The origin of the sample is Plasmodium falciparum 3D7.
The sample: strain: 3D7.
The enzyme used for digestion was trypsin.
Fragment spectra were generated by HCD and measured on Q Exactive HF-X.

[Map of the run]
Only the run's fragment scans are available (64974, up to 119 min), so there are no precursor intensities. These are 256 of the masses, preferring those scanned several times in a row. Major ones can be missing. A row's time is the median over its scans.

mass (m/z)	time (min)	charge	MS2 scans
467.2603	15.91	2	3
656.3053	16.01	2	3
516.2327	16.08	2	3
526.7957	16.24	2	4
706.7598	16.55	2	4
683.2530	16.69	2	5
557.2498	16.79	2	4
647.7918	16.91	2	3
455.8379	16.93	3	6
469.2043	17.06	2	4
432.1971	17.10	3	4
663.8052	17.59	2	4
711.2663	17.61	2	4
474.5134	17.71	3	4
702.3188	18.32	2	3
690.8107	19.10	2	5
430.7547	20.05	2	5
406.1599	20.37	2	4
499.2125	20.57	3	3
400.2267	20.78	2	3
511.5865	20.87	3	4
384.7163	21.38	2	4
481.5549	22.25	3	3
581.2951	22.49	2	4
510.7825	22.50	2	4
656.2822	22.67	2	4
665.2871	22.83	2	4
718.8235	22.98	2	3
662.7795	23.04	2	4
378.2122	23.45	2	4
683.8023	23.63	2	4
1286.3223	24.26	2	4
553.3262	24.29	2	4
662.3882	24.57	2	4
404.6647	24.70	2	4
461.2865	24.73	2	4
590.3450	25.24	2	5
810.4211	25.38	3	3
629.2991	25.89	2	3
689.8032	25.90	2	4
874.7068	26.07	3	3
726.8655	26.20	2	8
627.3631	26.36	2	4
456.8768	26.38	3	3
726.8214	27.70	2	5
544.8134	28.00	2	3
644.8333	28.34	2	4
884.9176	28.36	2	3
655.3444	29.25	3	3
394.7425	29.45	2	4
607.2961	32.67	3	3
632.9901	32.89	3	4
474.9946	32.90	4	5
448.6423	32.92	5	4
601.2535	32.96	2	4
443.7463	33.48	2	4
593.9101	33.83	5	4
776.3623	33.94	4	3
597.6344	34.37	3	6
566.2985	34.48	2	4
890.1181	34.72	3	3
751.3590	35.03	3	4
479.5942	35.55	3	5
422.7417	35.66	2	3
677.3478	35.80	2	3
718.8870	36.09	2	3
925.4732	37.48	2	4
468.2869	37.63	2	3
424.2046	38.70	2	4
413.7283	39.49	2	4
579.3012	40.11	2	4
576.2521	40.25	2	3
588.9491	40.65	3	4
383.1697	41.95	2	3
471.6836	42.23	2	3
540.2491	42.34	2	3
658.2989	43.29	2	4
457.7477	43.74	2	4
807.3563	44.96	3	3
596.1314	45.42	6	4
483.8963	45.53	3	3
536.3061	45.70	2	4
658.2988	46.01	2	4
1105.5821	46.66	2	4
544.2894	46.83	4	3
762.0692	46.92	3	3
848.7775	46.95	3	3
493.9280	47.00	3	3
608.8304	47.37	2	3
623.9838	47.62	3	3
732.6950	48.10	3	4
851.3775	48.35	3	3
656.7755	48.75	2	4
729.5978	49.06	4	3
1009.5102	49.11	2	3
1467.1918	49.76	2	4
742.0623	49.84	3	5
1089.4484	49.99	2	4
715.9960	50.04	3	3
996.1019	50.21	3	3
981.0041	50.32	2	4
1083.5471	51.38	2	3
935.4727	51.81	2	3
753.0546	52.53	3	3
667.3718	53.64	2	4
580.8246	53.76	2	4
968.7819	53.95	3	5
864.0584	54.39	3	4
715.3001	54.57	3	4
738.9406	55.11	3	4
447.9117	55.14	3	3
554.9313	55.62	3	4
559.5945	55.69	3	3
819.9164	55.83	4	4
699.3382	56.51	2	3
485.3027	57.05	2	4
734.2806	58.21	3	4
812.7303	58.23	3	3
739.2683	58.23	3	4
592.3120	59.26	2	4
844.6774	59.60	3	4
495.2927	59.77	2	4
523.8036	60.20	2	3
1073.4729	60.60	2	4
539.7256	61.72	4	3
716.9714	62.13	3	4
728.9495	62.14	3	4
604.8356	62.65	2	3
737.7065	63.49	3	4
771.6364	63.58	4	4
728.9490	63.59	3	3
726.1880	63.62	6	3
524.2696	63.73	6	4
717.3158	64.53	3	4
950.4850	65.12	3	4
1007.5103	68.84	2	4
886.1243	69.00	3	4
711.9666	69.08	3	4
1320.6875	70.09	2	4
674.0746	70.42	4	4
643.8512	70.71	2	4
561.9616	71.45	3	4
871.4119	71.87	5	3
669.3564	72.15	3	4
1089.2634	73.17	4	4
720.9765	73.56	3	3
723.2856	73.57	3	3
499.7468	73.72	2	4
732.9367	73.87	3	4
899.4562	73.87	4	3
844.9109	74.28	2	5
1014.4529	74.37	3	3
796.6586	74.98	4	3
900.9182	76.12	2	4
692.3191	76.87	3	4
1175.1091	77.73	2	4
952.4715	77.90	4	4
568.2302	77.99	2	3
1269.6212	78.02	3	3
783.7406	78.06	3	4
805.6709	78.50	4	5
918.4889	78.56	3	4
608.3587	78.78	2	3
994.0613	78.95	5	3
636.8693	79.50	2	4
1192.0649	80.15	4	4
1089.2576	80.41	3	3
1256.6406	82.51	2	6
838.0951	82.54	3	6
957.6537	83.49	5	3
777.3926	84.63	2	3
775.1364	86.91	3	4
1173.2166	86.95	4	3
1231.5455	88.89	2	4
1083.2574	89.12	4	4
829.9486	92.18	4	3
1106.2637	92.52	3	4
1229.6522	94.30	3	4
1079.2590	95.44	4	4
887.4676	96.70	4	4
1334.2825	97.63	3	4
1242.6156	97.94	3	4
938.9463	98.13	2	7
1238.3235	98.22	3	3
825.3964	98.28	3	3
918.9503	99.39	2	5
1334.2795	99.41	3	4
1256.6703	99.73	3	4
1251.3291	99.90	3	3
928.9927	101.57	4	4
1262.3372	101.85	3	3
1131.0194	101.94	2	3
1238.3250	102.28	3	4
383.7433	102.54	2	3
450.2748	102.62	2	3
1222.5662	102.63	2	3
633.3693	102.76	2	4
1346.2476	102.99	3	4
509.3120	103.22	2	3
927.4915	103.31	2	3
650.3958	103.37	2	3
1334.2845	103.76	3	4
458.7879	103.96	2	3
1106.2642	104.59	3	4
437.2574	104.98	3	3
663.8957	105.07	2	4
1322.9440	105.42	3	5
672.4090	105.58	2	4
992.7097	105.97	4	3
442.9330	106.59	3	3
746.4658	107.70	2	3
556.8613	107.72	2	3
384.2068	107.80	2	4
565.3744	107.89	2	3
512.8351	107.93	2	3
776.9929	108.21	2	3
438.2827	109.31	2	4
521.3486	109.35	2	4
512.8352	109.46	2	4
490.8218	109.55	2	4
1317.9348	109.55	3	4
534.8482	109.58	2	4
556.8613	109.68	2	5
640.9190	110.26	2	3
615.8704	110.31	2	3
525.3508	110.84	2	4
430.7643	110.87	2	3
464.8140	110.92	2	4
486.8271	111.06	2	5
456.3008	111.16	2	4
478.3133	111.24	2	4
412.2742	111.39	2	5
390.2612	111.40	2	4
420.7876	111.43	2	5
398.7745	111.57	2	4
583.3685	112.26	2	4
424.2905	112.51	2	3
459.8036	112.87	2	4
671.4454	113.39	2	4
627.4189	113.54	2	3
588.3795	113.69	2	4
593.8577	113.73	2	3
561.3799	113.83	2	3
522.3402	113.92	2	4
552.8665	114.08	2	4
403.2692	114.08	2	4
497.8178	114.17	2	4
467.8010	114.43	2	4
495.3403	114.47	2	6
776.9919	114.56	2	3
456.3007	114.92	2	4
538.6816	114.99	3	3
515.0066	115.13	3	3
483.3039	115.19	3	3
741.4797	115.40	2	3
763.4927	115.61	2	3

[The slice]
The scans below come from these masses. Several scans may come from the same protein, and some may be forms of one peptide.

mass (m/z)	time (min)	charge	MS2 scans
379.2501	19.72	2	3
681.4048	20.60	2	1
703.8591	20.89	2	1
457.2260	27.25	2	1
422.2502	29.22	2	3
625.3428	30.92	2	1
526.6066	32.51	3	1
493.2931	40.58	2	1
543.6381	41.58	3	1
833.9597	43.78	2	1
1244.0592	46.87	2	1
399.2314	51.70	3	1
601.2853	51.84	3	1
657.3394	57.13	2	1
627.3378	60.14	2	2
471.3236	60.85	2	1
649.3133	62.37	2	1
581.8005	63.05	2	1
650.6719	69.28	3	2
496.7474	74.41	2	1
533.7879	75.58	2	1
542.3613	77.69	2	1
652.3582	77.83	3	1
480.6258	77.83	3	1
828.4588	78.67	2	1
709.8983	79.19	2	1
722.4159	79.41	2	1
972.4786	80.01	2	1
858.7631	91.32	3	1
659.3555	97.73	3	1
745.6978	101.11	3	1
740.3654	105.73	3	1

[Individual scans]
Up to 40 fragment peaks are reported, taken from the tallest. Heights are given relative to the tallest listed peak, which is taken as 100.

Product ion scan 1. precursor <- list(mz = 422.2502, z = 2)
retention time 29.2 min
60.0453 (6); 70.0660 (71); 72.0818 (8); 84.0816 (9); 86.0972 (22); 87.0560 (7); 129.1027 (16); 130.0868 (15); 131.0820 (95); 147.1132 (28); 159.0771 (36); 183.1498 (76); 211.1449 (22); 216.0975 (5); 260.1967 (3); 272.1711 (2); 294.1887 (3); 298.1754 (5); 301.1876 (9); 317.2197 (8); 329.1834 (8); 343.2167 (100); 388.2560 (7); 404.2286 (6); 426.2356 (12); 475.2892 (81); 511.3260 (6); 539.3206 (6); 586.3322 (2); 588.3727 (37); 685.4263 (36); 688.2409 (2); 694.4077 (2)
Identified fragments:
60.05 → a1
70.07 → imm(P)
84.08 → imm(K-NH3)
86.10 → imm(L/I)
129.10 → y1-H2O
130.09 → y1-NH3
131.08 → a2
147.11 → y1
159.08 → b2
183.15 → internal PI-CO
211.14 → internal PI
216.10 → internal SAG
260.20 → y2
298.18 → internal PIS
317.22 → y3
329.18 → internal ISAG
343.22 → y7++
388.26 → y4
426.24 → internal PISAG
475.29 → y5
539.32 → internal PISAGI
588.37 → y6
685.43 → y7
ID: SAPISAGIK (99%)
Protein: Histone H3 (PF3D7_0610400, C6KSV0)

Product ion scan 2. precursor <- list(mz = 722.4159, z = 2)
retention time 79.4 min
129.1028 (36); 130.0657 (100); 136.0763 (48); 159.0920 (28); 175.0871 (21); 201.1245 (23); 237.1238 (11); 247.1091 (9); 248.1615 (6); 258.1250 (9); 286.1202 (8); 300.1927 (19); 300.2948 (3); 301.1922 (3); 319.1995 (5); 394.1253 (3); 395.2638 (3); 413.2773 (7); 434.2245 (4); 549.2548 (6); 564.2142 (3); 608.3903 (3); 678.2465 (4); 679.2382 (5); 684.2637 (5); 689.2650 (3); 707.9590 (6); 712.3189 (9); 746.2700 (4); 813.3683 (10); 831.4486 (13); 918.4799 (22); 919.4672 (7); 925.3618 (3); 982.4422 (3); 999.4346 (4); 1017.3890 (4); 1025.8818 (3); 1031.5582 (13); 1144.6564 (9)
Identified fragments:
201.12 → b2
300.19 → b3
395.26 → b4-H2O
413.28 → b4
831.45 → y7
918.48 → y8
1031.56 → y9
1144.66 → y10
ID: SLVLISPMISVER (90%)
Protein: Exported lipase 2 (PF3D7_1001600, Q8IK20)
Looks chimeric with: QYANDNGVDGEWTYDDATK (3+, m/z 721.30): y2 248.16, y3 319.20, y4 434.22, y5 549.25, y6 712.32, y7 813.37

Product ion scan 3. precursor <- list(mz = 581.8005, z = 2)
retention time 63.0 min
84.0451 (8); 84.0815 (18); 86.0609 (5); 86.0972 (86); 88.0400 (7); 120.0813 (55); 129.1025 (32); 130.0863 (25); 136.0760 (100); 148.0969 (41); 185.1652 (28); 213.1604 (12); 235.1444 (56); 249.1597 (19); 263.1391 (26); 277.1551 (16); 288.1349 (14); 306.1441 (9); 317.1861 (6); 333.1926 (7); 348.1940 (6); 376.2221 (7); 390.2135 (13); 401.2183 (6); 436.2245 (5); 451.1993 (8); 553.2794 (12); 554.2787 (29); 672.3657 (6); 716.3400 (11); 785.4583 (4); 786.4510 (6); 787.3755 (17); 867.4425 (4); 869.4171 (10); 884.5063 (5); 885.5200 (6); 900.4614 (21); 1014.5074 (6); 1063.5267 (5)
Identified fragments:
84.08 → imm(K-NH3)
86.10 → imm(L/I)
129.10 → y1-H2O
130.09 → y1-NH3
136.08 → imm(Y)
235.14 → a2
249.16 → internal YL-CO
263.14 → b2
277.16 → internal YL
333.19 → y2
348.19 → internal YLA
376.22 → b3
390.21 → y3
553.28 → y4
716.34 → y5
787.38 → y6
900.46 → y7
1063.53 → y8
ID: VYLAYYGWK (99%)
Protein: DNA helicase (PF3D7_1317100, Q8IEE5)

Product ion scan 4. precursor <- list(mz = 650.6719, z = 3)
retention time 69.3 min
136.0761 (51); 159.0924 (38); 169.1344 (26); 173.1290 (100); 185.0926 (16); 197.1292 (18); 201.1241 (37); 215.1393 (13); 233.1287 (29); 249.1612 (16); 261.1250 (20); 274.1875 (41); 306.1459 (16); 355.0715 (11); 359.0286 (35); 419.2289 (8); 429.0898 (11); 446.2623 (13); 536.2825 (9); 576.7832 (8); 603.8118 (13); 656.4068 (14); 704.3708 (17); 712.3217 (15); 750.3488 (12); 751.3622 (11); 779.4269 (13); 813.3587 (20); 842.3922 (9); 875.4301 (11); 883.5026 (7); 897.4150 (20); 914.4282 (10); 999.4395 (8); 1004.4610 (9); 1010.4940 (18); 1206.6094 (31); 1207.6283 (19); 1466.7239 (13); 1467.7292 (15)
Identified fragments:
136.08 → imm(Y)
173.13 → a2
201.12 → b2
603.81 → y10++
750.35 → y6
875.43 → y15++
897.42 → y7
1010.49 → y8
1206.61 → y10
1466.72 → y12
1467.73 → y12 M+1
ID: TVSPVPYPVLFSDTYHK (90%)
Protein: nicotinate phosphoribosyltransferase (PF3D7_0629100, C6KTC6)

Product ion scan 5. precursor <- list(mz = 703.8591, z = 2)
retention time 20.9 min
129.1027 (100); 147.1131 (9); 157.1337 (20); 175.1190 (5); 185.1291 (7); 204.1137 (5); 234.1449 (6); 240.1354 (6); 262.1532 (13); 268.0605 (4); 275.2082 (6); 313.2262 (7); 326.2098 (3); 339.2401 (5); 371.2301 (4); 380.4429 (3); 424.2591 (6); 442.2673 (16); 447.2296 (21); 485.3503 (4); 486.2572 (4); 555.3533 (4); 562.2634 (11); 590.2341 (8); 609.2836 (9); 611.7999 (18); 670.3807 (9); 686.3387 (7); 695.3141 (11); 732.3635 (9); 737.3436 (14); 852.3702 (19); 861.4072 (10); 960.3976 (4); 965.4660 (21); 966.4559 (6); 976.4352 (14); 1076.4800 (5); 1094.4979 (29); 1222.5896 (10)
Identified fragments:
129.10 → y1-H2O
147.11 → y1
157.13 → a2
185.13 → b2
234.14 → y2
313.23 → b3
371.23 → internal LKE
424.26 → b4-H2O
442.27 → b4
486.26 → internal KELD
555.35 → b5
609.28 → y6
611.80 → y11++
670.38 → b6
737.34 → y7
852.37 → y8
1076.48 → y10-H2O
1094.50 → y10
1222.59 → y11
ID: ALKELDQSSNSSK (99%)
Protein: AAA family ATPase, putative (PF3D7_0707400, C0H4M1)

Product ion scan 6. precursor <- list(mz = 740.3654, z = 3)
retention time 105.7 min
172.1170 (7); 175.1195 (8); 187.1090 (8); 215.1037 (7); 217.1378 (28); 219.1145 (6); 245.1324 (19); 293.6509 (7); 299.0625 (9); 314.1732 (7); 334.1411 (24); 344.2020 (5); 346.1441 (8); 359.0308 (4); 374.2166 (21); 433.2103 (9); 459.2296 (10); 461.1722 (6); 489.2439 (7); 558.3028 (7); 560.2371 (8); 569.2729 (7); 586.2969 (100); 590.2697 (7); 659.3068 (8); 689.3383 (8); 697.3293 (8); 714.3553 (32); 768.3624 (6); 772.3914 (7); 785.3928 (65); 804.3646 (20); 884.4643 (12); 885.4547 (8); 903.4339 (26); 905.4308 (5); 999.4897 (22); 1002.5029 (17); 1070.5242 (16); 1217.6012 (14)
Identified fragments:
175.12 → y1
187.11 → internal VD-CO
215.10 → internal VD
217.14 → a2
219.11 → internal FA
245.13 → b2
293.65 → y5++
314.17 → internal VDV
334.14 → internal FAD
344.20 → b3
346.14 → internal VDM
374.22 → y3
433.21 → internal VFAD
459.23 → b4
461.17 → internal DMVD
489.24 → y4
569.27 → y5-NH3
586.30 → y5
590.27 → b5
689.34 → b6
697.33 → y6-NH3
714.36 → y6
768.36 → y7-NH3
785.39 → y7
804.36 → b7
884.46 → y8
903.43 → b8
999.49 → y9
1002.50 → b9
1070.52 → y10
1217.60 → y11
ID: MLVDMVDVVFADVAQPDQAR (99%)
Protein: rRNA 2'-O-methyltransferase fibrillarin (PF3D7_1407100, Q8IM23)

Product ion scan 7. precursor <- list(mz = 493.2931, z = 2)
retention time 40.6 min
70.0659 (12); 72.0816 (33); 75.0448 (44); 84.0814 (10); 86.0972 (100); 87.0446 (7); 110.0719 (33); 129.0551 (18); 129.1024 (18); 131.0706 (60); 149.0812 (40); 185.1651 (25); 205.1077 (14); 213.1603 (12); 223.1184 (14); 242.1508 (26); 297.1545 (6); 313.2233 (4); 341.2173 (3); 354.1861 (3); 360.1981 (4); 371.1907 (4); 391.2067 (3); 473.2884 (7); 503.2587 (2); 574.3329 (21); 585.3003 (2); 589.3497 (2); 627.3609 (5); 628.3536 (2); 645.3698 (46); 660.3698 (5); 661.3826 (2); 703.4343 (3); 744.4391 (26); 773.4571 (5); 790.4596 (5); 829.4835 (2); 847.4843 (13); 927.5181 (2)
Identified fragments:
72.08 → imm(V)
86.10 → imm(L/I)
185.17 → internal IV-CO
213.16 → internal IV
242.15 → b3
313.22 → a4
341.22 → b4
360.20 → y3
473.29 → y4
574.33 → y5
627.36 → y6-H2O
645.37 → y6
744.44 → y7
ID: AGIVATLNAR (99%)
Protein: DNA helicase (PF3D7_1317100, Q8IEE5)

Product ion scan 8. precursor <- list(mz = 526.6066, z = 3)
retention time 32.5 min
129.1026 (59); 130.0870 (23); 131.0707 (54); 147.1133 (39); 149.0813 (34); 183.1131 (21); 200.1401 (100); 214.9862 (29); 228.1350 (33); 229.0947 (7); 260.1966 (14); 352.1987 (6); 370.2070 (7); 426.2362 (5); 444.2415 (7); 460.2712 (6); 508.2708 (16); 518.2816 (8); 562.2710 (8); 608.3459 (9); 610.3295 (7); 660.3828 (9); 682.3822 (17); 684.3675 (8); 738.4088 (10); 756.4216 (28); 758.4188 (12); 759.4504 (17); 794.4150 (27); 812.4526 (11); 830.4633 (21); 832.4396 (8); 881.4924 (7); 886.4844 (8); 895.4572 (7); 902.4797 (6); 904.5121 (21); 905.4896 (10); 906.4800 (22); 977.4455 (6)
Identified fragments:
129.10 → y1-H2O
130.09 → y1-NH3
147.11 → y1
200.14 → a2
228.14 → b2
260.20 → y2
562.27 → y10++
794.42 → y7
895.46 → y8
ID: NINLNNTPNHDAIK (90%)
Protein: AAA family ATPase, putative (PF3D7_0707400, C0H4M1)

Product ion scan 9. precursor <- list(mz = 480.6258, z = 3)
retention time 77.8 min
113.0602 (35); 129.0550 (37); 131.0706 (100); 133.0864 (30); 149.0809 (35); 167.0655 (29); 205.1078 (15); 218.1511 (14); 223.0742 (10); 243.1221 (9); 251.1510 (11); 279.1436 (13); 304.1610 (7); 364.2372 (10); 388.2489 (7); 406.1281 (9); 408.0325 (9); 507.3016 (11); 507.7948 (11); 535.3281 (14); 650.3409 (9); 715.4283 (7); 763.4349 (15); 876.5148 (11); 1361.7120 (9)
Identified fragments:
218.15 → y2
388.25 → y4
507.30 → y9++
535.33 → y5
650.34 → y6
763.43 → y7
876.51 → y8
ID: VTLIHIIDFGLAK (99%)
Protein: Casein kinase I (CK1, Q8IHZ9)

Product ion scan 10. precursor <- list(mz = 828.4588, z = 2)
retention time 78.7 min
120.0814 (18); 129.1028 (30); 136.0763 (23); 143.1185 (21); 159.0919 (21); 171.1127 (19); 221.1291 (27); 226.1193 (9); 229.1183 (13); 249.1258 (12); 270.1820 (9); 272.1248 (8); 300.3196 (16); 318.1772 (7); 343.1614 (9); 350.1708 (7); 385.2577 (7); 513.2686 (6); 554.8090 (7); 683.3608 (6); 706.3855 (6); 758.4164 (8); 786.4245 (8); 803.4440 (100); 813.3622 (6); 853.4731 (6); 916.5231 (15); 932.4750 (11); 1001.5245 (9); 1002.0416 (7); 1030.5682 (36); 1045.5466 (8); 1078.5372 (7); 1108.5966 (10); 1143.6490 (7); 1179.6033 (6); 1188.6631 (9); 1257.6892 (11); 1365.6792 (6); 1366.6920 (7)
Identified fragments:
120.08 → imm(F)
143.12 → a2
171.11 → b2
229.12 → internal VE
270.18 → b3
343.16 → internal VEN
513.27 → b5
706.39 → y6
786.42 → y7-NH3
803.44 → y7
853.47 → b8
916.52 → y8
1030.57 → y9
1143.65 → y10
1257.69 → y11
ID: AVVENINLPPSLFSR (99%)
Protein: DNA helicase (PF3D7_1317100, Q8IEE5)

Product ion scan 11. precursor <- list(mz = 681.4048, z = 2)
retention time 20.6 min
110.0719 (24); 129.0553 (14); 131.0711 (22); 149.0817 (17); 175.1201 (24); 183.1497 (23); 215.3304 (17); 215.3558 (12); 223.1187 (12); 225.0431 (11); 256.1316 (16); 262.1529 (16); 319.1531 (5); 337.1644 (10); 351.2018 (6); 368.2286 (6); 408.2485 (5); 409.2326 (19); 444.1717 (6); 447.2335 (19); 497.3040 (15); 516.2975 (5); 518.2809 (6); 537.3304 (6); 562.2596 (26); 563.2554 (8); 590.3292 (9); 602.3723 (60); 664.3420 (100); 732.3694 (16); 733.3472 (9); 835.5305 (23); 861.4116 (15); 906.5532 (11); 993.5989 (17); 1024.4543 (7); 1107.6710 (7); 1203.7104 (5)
Compared with scan 1, the neutral mass is about 518.31 Da heavier. Shifted by that mass, divided by the ion's charge: scan 1's y3 to 835.53 (y7 here), y5 to 993.60 (y9 here), y7++ to 602.37 (y11++ here).
Identified fragments:
110.07 → imm(H)
175.12 → y1
256.13 → b3
351.20 → b4-H2O
409.23 → y3
497.30 → y9++
537.33 → y4
602.37 → y11++
835.53 → y7
993.60 → y9
ID: SAPISAGIKKPHR (99%)
Protein: Histone H3 (PF3D7_0610400, C6KSV0)

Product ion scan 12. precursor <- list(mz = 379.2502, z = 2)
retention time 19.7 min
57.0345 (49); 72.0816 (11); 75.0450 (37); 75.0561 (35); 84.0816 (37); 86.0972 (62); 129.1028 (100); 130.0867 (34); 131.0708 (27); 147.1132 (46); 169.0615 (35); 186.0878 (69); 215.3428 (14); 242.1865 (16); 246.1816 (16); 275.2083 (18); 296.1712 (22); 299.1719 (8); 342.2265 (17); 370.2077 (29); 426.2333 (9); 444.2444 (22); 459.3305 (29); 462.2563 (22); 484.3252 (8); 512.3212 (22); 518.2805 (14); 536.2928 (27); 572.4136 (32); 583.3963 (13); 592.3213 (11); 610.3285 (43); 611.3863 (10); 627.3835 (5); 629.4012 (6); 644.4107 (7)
Identified fragments:
84.08 → imm(K-NH3)
86.10 → imm(L/I)
129.10 → y1-H2O
130.09 → y1-NH3
147.11 → y1
169.06 → b2-NH3
186.09 → b2
242.19 → internal LK
275.21 → y2
299.17 → b3
342.23 → y6-NH3++
370.21 → b4
459.33 → y4
572.41 → y5
583.40 → a6
611.39 → b6
ID: GQLALKK (98%)
Protein: 60S ribosomal protein L13, putative (PF3D7_1004000, Q8IJZ7)

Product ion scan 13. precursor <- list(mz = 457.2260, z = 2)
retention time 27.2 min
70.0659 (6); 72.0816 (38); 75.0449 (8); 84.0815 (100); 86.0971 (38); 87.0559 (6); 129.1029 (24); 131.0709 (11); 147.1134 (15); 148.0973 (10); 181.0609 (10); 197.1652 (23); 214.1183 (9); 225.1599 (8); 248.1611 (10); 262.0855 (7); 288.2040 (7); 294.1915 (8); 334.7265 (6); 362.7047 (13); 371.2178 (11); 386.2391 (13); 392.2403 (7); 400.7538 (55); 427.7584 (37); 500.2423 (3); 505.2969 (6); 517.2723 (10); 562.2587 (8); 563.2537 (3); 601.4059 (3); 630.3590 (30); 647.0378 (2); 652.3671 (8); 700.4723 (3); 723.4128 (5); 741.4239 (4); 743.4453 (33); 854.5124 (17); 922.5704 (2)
Identified fragments:
72.08 → imm(V)
84.08 → imm(K-NH3)
87.06 → a1
129.10 → y1-H2O
147.11 → y1
248.16 → y2
262.09 → b2
386.24 → y4-H2O
505.30 → y5
652.37 → y6
ID: NM(+15.99)FTGVTK (98%)
Protein: 60S ribosomal protein L6, putative (PF3D7_1323100, Q8IE85)

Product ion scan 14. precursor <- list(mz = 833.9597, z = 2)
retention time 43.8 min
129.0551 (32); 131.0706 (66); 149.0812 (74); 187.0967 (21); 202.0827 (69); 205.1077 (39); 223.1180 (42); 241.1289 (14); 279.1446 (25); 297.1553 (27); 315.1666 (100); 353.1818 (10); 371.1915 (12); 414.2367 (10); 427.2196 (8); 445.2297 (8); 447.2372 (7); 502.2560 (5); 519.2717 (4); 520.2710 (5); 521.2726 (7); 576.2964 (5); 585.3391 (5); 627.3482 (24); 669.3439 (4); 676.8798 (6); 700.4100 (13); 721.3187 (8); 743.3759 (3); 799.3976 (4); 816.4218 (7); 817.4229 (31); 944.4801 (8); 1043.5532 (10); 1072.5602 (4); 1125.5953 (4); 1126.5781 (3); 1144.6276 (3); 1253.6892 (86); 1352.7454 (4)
Identified fragments:
202.08 → b2
297.16 → b3-H2O
315.17 → b3
414.24 → b4
627.35 → y11++
676.88 → y12++
700.41 → y6
944.48 → y8
1043.55 → y9
1253.69 → y11
1352.75 → y12
ID: SNIVPIVEDARQPTK (90%)
Protein: rRNA 2'-O-methyltransferase fibrillarin (PF3D7_1407100, Q8IM23)

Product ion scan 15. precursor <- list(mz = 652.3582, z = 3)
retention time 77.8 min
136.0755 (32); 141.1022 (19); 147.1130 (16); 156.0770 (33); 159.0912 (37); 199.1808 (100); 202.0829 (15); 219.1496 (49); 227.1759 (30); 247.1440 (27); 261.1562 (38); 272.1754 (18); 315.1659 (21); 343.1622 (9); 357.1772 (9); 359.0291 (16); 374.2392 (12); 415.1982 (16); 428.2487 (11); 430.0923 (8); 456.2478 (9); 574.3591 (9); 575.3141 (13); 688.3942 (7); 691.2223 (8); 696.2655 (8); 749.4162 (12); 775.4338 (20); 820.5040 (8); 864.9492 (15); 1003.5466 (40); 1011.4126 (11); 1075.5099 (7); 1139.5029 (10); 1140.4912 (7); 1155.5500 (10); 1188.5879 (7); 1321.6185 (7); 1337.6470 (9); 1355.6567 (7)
Identified fragments:
147.11 → y1
199.18 → a2
227.18 → b2
261.16 → y2
315.17 → internal ISN
343.16 → internal LDN
374.24 → y3
428.25 → b4
456.25 → internal NLLD
574.36 → y5
820.50 → y7
864.95 → y15++
ID: LISNLLDNHDFVSIINK (90%)
Protein: nicotinate phosphoribosyltransferase (PF3D7_0629100, C6KTC6)
Looks chimeric with: LWDLSLGETIR (2+, m/z 651.86): b3 415.20, y5 575.31, y7 775.43, y9 1003.55

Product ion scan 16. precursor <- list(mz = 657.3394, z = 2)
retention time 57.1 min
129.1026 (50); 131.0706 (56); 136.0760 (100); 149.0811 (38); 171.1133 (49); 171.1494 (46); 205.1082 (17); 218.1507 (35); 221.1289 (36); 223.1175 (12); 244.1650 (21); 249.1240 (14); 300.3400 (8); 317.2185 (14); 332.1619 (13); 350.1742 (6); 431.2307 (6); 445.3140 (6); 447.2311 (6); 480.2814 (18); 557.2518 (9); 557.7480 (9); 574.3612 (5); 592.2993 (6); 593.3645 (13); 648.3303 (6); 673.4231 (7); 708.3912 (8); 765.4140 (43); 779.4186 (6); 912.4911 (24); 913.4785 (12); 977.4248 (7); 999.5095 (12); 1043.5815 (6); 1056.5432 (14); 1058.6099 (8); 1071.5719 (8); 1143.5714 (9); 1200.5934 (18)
Identified fragments:
129.10 → y1-H2O
136.08 → imm(Y)
171.11 → b2
218.15 → y2
317.22 → y3
480.28 → y4
593.36 → y5
648.33 → parent-H2O++
708.39 → y6
765.41 → y7
912.49 → y8
999.51 → y9
1056.54 → y10
1143.57 → y11
1200.59 → y12
ID: LGSGSFGDIYVAK (99%)
Protein: Casein kinase I (CK1, Q8IHZ9)

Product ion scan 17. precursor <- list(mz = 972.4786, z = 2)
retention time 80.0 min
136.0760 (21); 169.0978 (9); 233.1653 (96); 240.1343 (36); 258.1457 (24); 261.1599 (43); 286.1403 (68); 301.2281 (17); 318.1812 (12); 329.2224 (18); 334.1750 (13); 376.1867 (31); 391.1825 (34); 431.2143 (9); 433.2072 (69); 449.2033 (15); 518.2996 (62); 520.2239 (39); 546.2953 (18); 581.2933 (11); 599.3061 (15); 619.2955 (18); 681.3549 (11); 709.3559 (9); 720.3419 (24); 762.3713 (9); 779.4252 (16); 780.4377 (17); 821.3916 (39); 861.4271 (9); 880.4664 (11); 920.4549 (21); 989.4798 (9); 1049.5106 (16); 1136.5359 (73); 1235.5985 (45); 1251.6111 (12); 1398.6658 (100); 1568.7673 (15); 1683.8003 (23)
Identified fragments:
136.08 → imm(Y)
233.17 → a2
240.13 → internal EK-H2O
258.15 → internal EK
261.16 → b2
286.14 → internal LDG
334.18 → internal GIY
376.19 → b3
391.18 → y3
431.21 → internal EVTT
433.21 → b4
449.20 → internal DGIY
518.30 → a5
520.22 → y4
546.30 → b5
619.30 → y5
709.36 → b6
720.34 → y6
821.39 → y7
920.45 → y8
1049.51 → y9
1136.54 → y10
1235.60 → y11
1398.67 → y12
1568.77 → y14
1683.80 → y15
ID: FLDGIYVSEVTTVEKDE (99%)
Protein: 60S ribosomal protein L6, putative (PF3D7_1323100, Q8IE85)

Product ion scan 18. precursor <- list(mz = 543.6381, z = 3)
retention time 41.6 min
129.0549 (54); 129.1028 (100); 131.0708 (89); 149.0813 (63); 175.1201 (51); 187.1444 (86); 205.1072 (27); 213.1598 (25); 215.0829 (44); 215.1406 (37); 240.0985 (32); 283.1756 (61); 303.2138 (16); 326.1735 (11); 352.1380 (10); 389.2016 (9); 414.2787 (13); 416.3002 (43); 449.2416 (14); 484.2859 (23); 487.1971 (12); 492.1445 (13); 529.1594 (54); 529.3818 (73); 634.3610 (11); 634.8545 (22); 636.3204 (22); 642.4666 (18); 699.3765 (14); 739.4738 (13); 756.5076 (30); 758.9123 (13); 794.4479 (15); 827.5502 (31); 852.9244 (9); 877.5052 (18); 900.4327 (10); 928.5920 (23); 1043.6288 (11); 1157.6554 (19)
Identified fragments:
175.12 → y1
187.14 → a2
215.14 → b2
303.21 → y2
326.17 → b3-H2O
414.28 → y7++
416.30 → y3
529.38 → y4
634.36 → y11-H2O++
634.85 → y11-NH3++
642.47 → y5
699.38 → y12-NH3++
739.47 → y6-NH3
756.51 → y6
827.55 → y7
928.59 → y8
1043.63 → y9
1157.66 → y10
ID: LTEQNDTANIILKR (99%)
Protein: DNA helicase (PF3D7_1317100, Q8IEE5)

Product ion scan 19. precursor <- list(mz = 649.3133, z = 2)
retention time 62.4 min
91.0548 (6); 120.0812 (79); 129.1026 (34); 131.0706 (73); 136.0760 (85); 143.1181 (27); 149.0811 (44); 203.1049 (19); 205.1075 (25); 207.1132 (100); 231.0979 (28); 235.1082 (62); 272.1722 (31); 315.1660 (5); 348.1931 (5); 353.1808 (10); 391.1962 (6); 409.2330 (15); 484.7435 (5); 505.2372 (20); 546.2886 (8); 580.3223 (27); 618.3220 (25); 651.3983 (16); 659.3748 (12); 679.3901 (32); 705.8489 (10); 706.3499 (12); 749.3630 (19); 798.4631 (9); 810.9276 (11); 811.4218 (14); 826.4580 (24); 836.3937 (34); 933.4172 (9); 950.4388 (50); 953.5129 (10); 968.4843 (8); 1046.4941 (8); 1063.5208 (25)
Identified fragments:
120.08 → imm(F)
207.11 → a2
235.11 → b2
315.17 → internal LNS
348.19 → b3
391.20 → y3
505.24 → y4
618.32 → y5
749.36 → y6
836.39 → y7
933.42 → y8-NH3
950.44 → y8
1046.49 → y9-NH3
1063.52 → y9
ID: SFLNSMLNESR (99%)
Protein: DNA helicase (PF3D7_1317100, Q8IEE5)

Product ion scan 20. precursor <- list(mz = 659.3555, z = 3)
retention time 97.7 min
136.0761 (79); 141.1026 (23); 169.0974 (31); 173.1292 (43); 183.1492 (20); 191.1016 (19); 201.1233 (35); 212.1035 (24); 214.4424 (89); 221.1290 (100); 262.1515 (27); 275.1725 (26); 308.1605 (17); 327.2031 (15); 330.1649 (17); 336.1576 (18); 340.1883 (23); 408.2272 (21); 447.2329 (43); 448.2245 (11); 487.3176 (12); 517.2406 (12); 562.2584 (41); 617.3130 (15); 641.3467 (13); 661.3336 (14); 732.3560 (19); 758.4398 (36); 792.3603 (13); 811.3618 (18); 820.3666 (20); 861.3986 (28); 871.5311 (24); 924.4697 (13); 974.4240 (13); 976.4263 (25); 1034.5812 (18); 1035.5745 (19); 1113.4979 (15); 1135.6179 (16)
Identified fragments:
136.08 → imm(Y)
201.12 → y2-NH3
275.17 → y3
487.32 → y5
517.24 → b5
641.35 → y7-H2O
758.44 → y8
871.53 → y9
924.47 → b9-H2O
1034.58 → y10
1135.62 → y11
ID: MNSIAPNLTYLVGDLVGAK (90%)
Protein: Nucleolar protein 5, putative (PF3D7_1008800, Q8IJV7)

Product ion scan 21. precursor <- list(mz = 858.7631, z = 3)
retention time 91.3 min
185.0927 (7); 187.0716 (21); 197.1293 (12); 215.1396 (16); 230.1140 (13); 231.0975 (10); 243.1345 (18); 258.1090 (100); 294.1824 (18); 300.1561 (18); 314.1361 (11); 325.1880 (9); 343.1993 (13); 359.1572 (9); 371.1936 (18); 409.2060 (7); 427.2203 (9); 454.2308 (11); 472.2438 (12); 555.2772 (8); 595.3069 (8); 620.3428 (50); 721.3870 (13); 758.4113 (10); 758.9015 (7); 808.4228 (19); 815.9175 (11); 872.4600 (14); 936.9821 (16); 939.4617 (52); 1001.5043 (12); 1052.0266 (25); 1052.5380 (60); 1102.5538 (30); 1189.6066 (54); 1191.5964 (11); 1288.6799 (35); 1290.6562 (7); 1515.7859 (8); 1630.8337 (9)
Identified fragments:
187.07 → internal GE
197.13 → internal LT-H2O
215.14 → internal LT
230.11 → a3
231.10 → internal TE
243.13 → internal EL
258.11 → b3
294.18 → y2
300.16 → internal GEL
343.20 → a4
371.19 → b4
454.23 → b5-H2O
472.24 → b5
555.28 → b6-H2O
595.31 → y10++
620.34 → y5
721.39 → y6
758.41 → y13++
808.42 → y7
815.92 → y14++
872.46 → y15++
936.98 → y16++
939.46 → y8
1001.50 → y17++
1052.03 → y18++
1052.54 → y9
1102.55 → y19++
1189.61 → y10
1288.68 → y11
1630.83 → y14
ID: AGELTTEEIDNIVHIMSTPTQFK (99%)
Protein: 40S ribosomal protein S18, putative (PF3D7_1126200, Q8IIA2)

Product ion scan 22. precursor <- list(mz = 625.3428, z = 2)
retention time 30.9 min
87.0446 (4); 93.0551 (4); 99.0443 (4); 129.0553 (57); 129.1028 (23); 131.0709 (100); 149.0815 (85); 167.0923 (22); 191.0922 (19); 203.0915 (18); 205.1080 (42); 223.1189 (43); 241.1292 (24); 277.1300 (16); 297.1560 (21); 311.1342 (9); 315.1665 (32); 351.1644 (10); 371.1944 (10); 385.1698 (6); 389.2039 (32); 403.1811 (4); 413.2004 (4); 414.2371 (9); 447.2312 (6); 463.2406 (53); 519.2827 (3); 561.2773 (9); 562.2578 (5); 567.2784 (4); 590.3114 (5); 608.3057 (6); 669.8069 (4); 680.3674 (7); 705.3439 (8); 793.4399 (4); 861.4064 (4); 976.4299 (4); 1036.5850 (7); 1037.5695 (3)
Identified fragments:
129.10 → y1-H2O
311.13 → b3-H2O
567.28 → y4
680.37 → y5
793.44 → y6
1036.59 → y8
ID: NVDKIIYQEK (70%)
Protein: Inner membrane complex protein 1g, putative (PF3D7_0525800, Q8I3K7), if the peptide is right

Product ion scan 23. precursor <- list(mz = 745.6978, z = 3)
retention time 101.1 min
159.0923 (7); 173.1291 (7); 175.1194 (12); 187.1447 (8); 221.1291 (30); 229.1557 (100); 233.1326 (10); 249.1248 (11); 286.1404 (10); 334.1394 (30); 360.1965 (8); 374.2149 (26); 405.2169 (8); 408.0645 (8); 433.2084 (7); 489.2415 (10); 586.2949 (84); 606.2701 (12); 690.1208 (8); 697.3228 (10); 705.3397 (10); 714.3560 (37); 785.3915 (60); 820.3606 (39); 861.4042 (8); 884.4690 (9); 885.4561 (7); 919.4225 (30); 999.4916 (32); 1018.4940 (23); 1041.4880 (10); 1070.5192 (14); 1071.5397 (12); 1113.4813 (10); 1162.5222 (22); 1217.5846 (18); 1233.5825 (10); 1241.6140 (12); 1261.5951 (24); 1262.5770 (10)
Relative to scan 6, the neutral mass is about 16.00 Da heavier. Shared peaks include that scan's y4, y5, y6, y7, y8, y9, y10 and y11. Shifted by that mass: scan 6's b3 to 360.20, b5 to 606.27, b6 to 705.34, b7 to 820.36, b8 to 919.42.
Identified fragments:
175.12 → y1
233.13 → a2
286.14 → internal ADV
334.14 → internal FAD
360.20 → b3
374.21 → y3
433.21 → internal VFAD
489.24 → y4
586.29 → y5
606.27 → b5
697.32 → y6-NH3
705.34 → b6
714.36 → y6
785.39 → y7
820.36 → b7
884.47 → y8
919.42 → b8
999.49 → y9
1018.49 → b9
1070.52 → y10
1217.58 → y11
ID: M(+15.99)LVDMVDVVFADVAQPDQAR (90%) or MLVDM(+15.99)VDVVFADVAQPDQAR (10%)
The fragments leave the site open.
Protein: rRNA 2'-O-methyltransferase fibrillarin (PF3D7_1407100, Q8IM23)

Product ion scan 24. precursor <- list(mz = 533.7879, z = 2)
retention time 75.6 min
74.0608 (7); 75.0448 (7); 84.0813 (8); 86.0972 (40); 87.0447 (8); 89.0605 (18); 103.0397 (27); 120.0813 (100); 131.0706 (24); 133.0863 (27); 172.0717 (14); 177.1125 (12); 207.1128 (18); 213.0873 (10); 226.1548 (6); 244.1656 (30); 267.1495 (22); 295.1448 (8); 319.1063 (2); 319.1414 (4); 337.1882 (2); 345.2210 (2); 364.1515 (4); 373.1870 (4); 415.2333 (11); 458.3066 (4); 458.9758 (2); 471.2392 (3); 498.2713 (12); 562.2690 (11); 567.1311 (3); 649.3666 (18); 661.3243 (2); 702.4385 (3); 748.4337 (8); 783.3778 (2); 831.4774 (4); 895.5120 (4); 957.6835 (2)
Identified fragments:
86.10 → imm(L/I)
120.08 → imm(F)
172.07 → b2
319.14 → b3
649.37 → y5
748.43 → y6
895.51 → y7
ID: GNFVDLFVR (90%)
Protein: N-acetyltransferase, GNAT family, putative (PF3D7_0109500, Q8I249)

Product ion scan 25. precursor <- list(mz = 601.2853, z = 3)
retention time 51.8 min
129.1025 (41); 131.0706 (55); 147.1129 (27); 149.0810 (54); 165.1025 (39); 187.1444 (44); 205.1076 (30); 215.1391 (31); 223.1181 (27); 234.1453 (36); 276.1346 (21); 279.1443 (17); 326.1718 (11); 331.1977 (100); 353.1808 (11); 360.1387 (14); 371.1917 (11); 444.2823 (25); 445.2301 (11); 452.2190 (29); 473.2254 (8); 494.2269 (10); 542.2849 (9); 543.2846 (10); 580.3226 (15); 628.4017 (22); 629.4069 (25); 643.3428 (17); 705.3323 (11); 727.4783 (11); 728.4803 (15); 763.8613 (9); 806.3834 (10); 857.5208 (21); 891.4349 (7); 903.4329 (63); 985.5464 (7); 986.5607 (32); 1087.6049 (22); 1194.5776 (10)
Identified fragments:
129.10 → y1-H2O
147.11 → y1
234.15 → y2
276.13 → b2
494.23 → y4
763.86 → y13++
1194.58 → y10
ID: FQNAFDETNKLMESK (90%)
Protein: Nucleolar protein 5, putative (PF3D7_1008800, Q8IJV7)
Looks chimeric with: ITEEVAIIPSK (2+, m/z 600.35): b2 215.14, y3 331.20, y4 444.28, b4 473.23, y6 628.40

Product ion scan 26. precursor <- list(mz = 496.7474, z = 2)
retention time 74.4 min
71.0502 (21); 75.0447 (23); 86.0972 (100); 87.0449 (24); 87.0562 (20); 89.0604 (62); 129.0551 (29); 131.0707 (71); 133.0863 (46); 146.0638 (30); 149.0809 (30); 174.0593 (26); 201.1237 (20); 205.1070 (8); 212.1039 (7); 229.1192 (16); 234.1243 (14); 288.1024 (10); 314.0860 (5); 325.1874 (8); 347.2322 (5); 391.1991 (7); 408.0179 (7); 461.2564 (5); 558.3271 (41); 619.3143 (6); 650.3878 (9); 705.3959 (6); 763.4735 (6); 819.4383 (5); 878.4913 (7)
Identified fragments:
86.10 → imm(L/I)
87.06 → imm(N)
146.06 → a1
174.06 → b1
288.10 → b2
325.19 → internal PNL
347.23 → y3
558.33 → y5
705.40 → y6
819.44 → y7
ID: (+42.01)-MNFPNLSK (99%)
Protein: AAA family ATPase, putative (PF3D7_0707400, C0H4M1)

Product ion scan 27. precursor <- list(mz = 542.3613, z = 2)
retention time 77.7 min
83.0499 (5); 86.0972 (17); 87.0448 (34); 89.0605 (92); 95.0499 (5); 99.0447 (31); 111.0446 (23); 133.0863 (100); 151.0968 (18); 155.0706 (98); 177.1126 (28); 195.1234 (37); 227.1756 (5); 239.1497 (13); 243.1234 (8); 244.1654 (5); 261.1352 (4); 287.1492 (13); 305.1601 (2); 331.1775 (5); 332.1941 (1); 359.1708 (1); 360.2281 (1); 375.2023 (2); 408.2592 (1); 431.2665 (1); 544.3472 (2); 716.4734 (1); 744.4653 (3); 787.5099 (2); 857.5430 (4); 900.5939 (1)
Identified fragments:
86.10 → imm(L/I)
227.18 → b2
544.35 → y5
744.47 → y7
857.54 → y8
ID: ILISIGNILK (45%)
Protein: Exported lipase 2 (PF3D7_1001600, Q8IK20), if the peptide is right

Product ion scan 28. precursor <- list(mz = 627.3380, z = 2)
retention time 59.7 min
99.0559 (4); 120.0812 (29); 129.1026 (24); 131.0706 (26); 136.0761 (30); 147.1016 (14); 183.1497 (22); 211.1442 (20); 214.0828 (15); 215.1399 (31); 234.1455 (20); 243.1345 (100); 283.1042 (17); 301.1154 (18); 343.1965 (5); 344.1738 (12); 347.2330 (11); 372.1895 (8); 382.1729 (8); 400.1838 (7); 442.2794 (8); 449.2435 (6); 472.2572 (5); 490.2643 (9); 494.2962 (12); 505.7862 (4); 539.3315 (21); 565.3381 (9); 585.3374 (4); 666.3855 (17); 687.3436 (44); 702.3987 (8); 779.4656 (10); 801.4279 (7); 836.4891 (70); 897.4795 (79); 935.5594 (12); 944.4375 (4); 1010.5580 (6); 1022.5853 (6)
Identified fragments:
120.08 → imm(F)
129.10 → y1-H2O
214.08 → b3-H2O
234.15 → y2
301.12 → b4-H2O
343.20 → internal GLTA
347.23 → y3
400.18 → b5-H2O
494.30 → y4
565.34 → y5
666.39 → y6
779.47 → y7
836.49 → y8
935.56 → y9
1022.59 → y10
ID: GSSSVGLTAFISK (99%)
Protein: DNA helicase (PF3D7_1317100, Q8IEE5)

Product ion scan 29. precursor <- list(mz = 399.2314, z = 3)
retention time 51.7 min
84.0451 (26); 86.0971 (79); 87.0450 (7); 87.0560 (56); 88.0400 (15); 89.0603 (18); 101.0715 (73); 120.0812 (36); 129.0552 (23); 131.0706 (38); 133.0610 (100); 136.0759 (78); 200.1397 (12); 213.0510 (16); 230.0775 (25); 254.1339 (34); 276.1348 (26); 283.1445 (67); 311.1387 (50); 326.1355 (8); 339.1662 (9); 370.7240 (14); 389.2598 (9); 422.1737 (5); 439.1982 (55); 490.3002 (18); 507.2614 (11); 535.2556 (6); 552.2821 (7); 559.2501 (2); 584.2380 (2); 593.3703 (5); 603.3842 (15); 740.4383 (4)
Identified fragments:
86.10 → imm(L/I)
87.06 → a1
88.04 → imm(D)
200.14 → a2
326.14 → b3-NH3
370.72 → y6++
490.30 → y4
603.38 → y5
740.44 → y6
ID: NLDIHLTTLR (90%)
Protein: AAA family ATPase, putative (PF3D7_0707400, C0H4M1)

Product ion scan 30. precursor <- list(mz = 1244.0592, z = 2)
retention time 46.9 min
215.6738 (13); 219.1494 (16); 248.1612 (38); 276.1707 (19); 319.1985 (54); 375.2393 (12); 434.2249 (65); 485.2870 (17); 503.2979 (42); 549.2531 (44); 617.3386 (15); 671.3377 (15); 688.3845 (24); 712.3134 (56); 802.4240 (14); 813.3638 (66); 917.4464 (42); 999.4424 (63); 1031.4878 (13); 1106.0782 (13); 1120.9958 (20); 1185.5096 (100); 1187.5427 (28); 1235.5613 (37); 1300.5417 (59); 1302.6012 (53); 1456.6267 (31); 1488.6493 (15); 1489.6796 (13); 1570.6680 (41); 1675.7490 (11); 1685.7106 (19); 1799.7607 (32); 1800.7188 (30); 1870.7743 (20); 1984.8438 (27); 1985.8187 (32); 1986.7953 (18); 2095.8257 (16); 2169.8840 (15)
Identified fragments:
219.15 → a2
248.16 → y2
276.17 → internal FK
319.20 → y3
375.24 → b3
434.22 → y4
485.29 → b4-H2O
503.30 → b4
549.25 → y5
617.34 → b5
688.38 → b6
712.31 → y6
802.42 → b7
813.36 → y7
917.45 → b8
999.44 → y8
1031.49 → b9
1121.00 → y20++
1185.51 → y10
1235.56 → parent-NH3++
1300.54 → y11
1302.60 → b12
1456.63 → y13
1488.65 → b14
1570.67 → y14
1685.71 → y15
1799.76 → y16
1870.77 → y17
1984.84 → y18
2095.83 → y19-NH3
ID: VFKQNANDNGVDGEWTYDDATK (75%)

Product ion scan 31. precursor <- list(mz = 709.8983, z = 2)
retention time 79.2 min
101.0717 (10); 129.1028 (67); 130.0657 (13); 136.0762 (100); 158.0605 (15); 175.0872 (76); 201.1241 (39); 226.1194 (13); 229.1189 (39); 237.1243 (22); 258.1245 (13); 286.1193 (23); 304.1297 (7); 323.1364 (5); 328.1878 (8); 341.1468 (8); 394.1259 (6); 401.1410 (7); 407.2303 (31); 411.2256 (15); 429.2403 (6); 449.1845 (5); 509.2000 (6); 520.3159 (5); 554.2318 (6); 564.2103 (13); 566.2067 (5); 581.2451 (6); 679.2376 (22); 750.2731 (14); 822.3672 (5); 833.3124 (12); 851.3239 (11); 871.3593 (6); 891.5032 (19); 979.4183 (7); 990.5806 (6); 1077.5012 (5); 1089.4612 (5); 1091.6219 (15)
Identified fragments:
129.10 → y1-H2O
136.08 → imm(Y)
201.12 → a2
229.12 → b2
328.19 → b3
407.23 → y3
411.23 → b4-H2O
429.24 → b4
520.32 → y4
891.50 → y8
990.58 → y9
1091.62 → y10
ID: DLVTVGNLSLPYK (99%)
Protein: Plasmepsin II (PMII, Q8I6V3)

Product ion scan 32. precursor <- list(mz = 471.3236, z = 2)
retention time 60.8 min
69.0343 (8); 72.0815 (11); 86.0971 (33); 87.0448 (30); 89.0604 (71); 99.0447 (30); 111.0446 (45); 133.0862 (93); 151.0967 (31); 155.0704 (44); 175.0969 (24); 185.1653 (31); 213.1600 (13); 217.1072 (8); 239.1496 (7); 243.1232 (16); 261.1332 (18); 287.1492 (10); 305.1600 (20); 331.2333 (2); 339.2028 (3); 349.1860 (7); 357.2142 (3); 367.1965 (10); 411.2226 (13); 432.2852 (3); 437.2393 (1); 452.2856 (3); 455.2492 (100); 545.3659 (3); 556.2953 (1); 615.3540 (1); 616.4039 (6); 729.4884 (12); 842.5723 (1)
Identified fragments:
72.08 → imm(V)
86.10 → imm(L/I)
185.17 → a2
213.16 → b2
331.23 → y3
432.29 → y4
545.37 → y5
616.40 → y6
729.49 → y7
842.57 → y8
ID: VIIALTAIK (99%)
Protein: 40S ribosomal protein S18, putative (PF3D7_1126200, Q8IIA2)

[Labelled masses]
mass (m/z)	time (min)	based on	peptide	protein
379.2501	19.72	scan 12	GQLALKK	60S ribosomal protein L13, putative (Q8IJZ7)
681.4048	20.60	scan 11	SAPISAGIKKPHR	Histone H3 (C6KSV0)
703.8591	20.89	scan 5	ALKELDQSSNSSK	AAA family ATPase, putative (C0H4M1)
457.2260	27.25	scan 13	NM(+15.99)FTGVTK	60S ribosomal protein L6, putative (Q8IE85)
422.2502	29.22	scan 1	SAPISAGIK	Histone H3 (C6KSV0)
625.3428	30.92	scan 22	NVDKIIYQEK (uncertain)	Inner membrane complex protein 1g, putative (Q8I3K7), if the peptide is right
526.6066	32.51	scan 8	NINLNNTPNHDAIK	AAA family ATPase, putative (C0H4M1)
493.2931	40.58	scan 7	AGIVATLNAR	DNA helicase (Q8IEE5)
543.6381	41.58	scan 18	LTEQNDTANIILKR	DNA helicase (Q8IEE5)
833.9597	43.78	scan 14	SNIVPIVEDARQPTK	rRNA 2'-O-methyltransferase fibrillarin (Q8IM23)
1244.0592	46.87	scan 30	VFKQNANDNGVDGEWTYDDATK (uncertain)	-
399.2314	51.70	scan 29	NLDIHLTTLR	AAA family ATPase, putative (C0H4M1)
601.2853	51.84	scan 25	FQNAFDETNKLMESK	Nucleolar protein 5, putative (Q8IJV7)
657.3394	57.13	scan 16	LGSGSFGDIYVAK	CK1
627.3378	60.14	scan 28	GSSSVGLTAFISK	DNA helicase (Q8IEE5)
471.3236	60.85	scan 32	VIIALTAIK	40S ribosomal protein S18, putative (Q8IIA2)
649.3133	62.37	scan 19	SFLNSMLNESR	DNA helicase (Q8IEE5)
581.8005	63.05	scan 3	VYLAYYGWK	DNA helicase (Q8IEE5)
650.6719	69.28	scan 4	TVSPVPYPVLFSDTYHK	nicotinate phosphoribosyltransferase (C6KTC6)
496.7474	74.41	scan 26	(+42.01)-MNFPNLSK	AAA family ATPase, putative (C0H4M1)
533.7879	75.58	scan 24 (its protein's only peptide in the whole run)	GNFVDLFVR	N-acetyltransferase, GNAT family, putative (Q8I249) (rests on one peptide)
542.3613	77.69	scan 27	ILISIGNILK (only a guess)	Exported lipase 2 (Q8IK20), if the peptide is right
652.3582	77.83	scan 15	LISNLLDNHDFVSIINK	nicotinate phosphoribosyltransferase (C6KTC6)
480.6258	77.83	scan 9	VTLIHIIDFGLAK	CK1
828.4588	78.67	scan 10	AVVENINLPPSLFSR	DNA helicase (Q8IEE5)
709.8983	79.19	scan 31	DLVTVGNLSLPYK	PMII
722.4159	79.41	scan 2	SLVLISPMISVER	Exported lipase 2 (Q8IK20)
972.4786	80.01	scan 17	FLDGIYVSEVTTVEKDE	60S ribosomal protein L6, putative (Q8IE85)
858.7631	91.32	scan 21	AGELTTEEIDNIVHIMSTPTQFK	40S ribosomal protein S18, putative (Q8IIA2)
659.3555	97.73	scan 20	MNSIAPNLTYLVGDLVGAK	Nucleolar protein 5, putative (Q8IJV7)
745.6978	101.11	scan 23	M(+15.99)LVDMVDVVFADVAQPDQAR (site uncertain)	rRNA 2'-O-methyltransferase fibrillarin (Q8IM23)
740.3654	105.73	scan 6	MLVDMVDVVFADVAQPDQAR	rRNA 2'-O-methyltransferase fibrillarin (Q8IM23)

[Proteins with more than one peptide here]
- Scans 1 and 11: 2 peptides of Histone H3 (PF3D7_0610400, C6KSV0). These scans cover residues 29-41 of its 136 residues.
- Scans 3, 7, 10, 18, 19 and 28: 6 peptides of DNA helicase (PF3D7_1317100, Q8IEE5). These scans cover residues 53-63, 164-172, 465-478, 593-605, 657-666 and 685-699 of its 1005 residues.
- Scans 4 and 15: 2 peptides of nicotinate phosphoribosyltransferase (PF3D7_0629100, C6KTC6). These scans cover residues 358-374 and 635-651 of its 665 residues.
- Scans 5, 8, 26 and 29: 4 peptides of AAA family ATPase, putative (PF3D7_0707400, C0H4M1). These scans cover residues 1-8, 46-58, 199-208 and 641-654 of its 663 residues.
- Scans 6, 14 and 23: 2 peptides of rRNA 2'-O-methyltransferase fibrillarin (PF3D7_1407100, Q8IM23). These scans cover residues 212-226 and 229-248 of its 318 residues.
- Scans 9 and 16: 2 peptides of Casein kinase I (CK1, Q8IHZ9). These scans cover residues 15-27 and 142-154 of its 324 residues.
- Scans 13 and 17: 2 peptides of 60S ribosomal protein L6, putative (PF3D7_1323100, Q8IE85). These scans cover residues 78-85 and 174-190 of its 190 residues.
- Scans 20 and 25: 2 peptides of Nucleolar protein 5, putative (PF3D7_1008800, Q8IJV7). These scans cover residues 54-68 and 282-300 of its 469 residues.
- Scans 21 and 32: 2 peptides of 40S ribosomal protein S18, putative (PF3D7_1126200, Q8IIA2). These scans cover residues 28-36 and 58-80 of its 156 residues.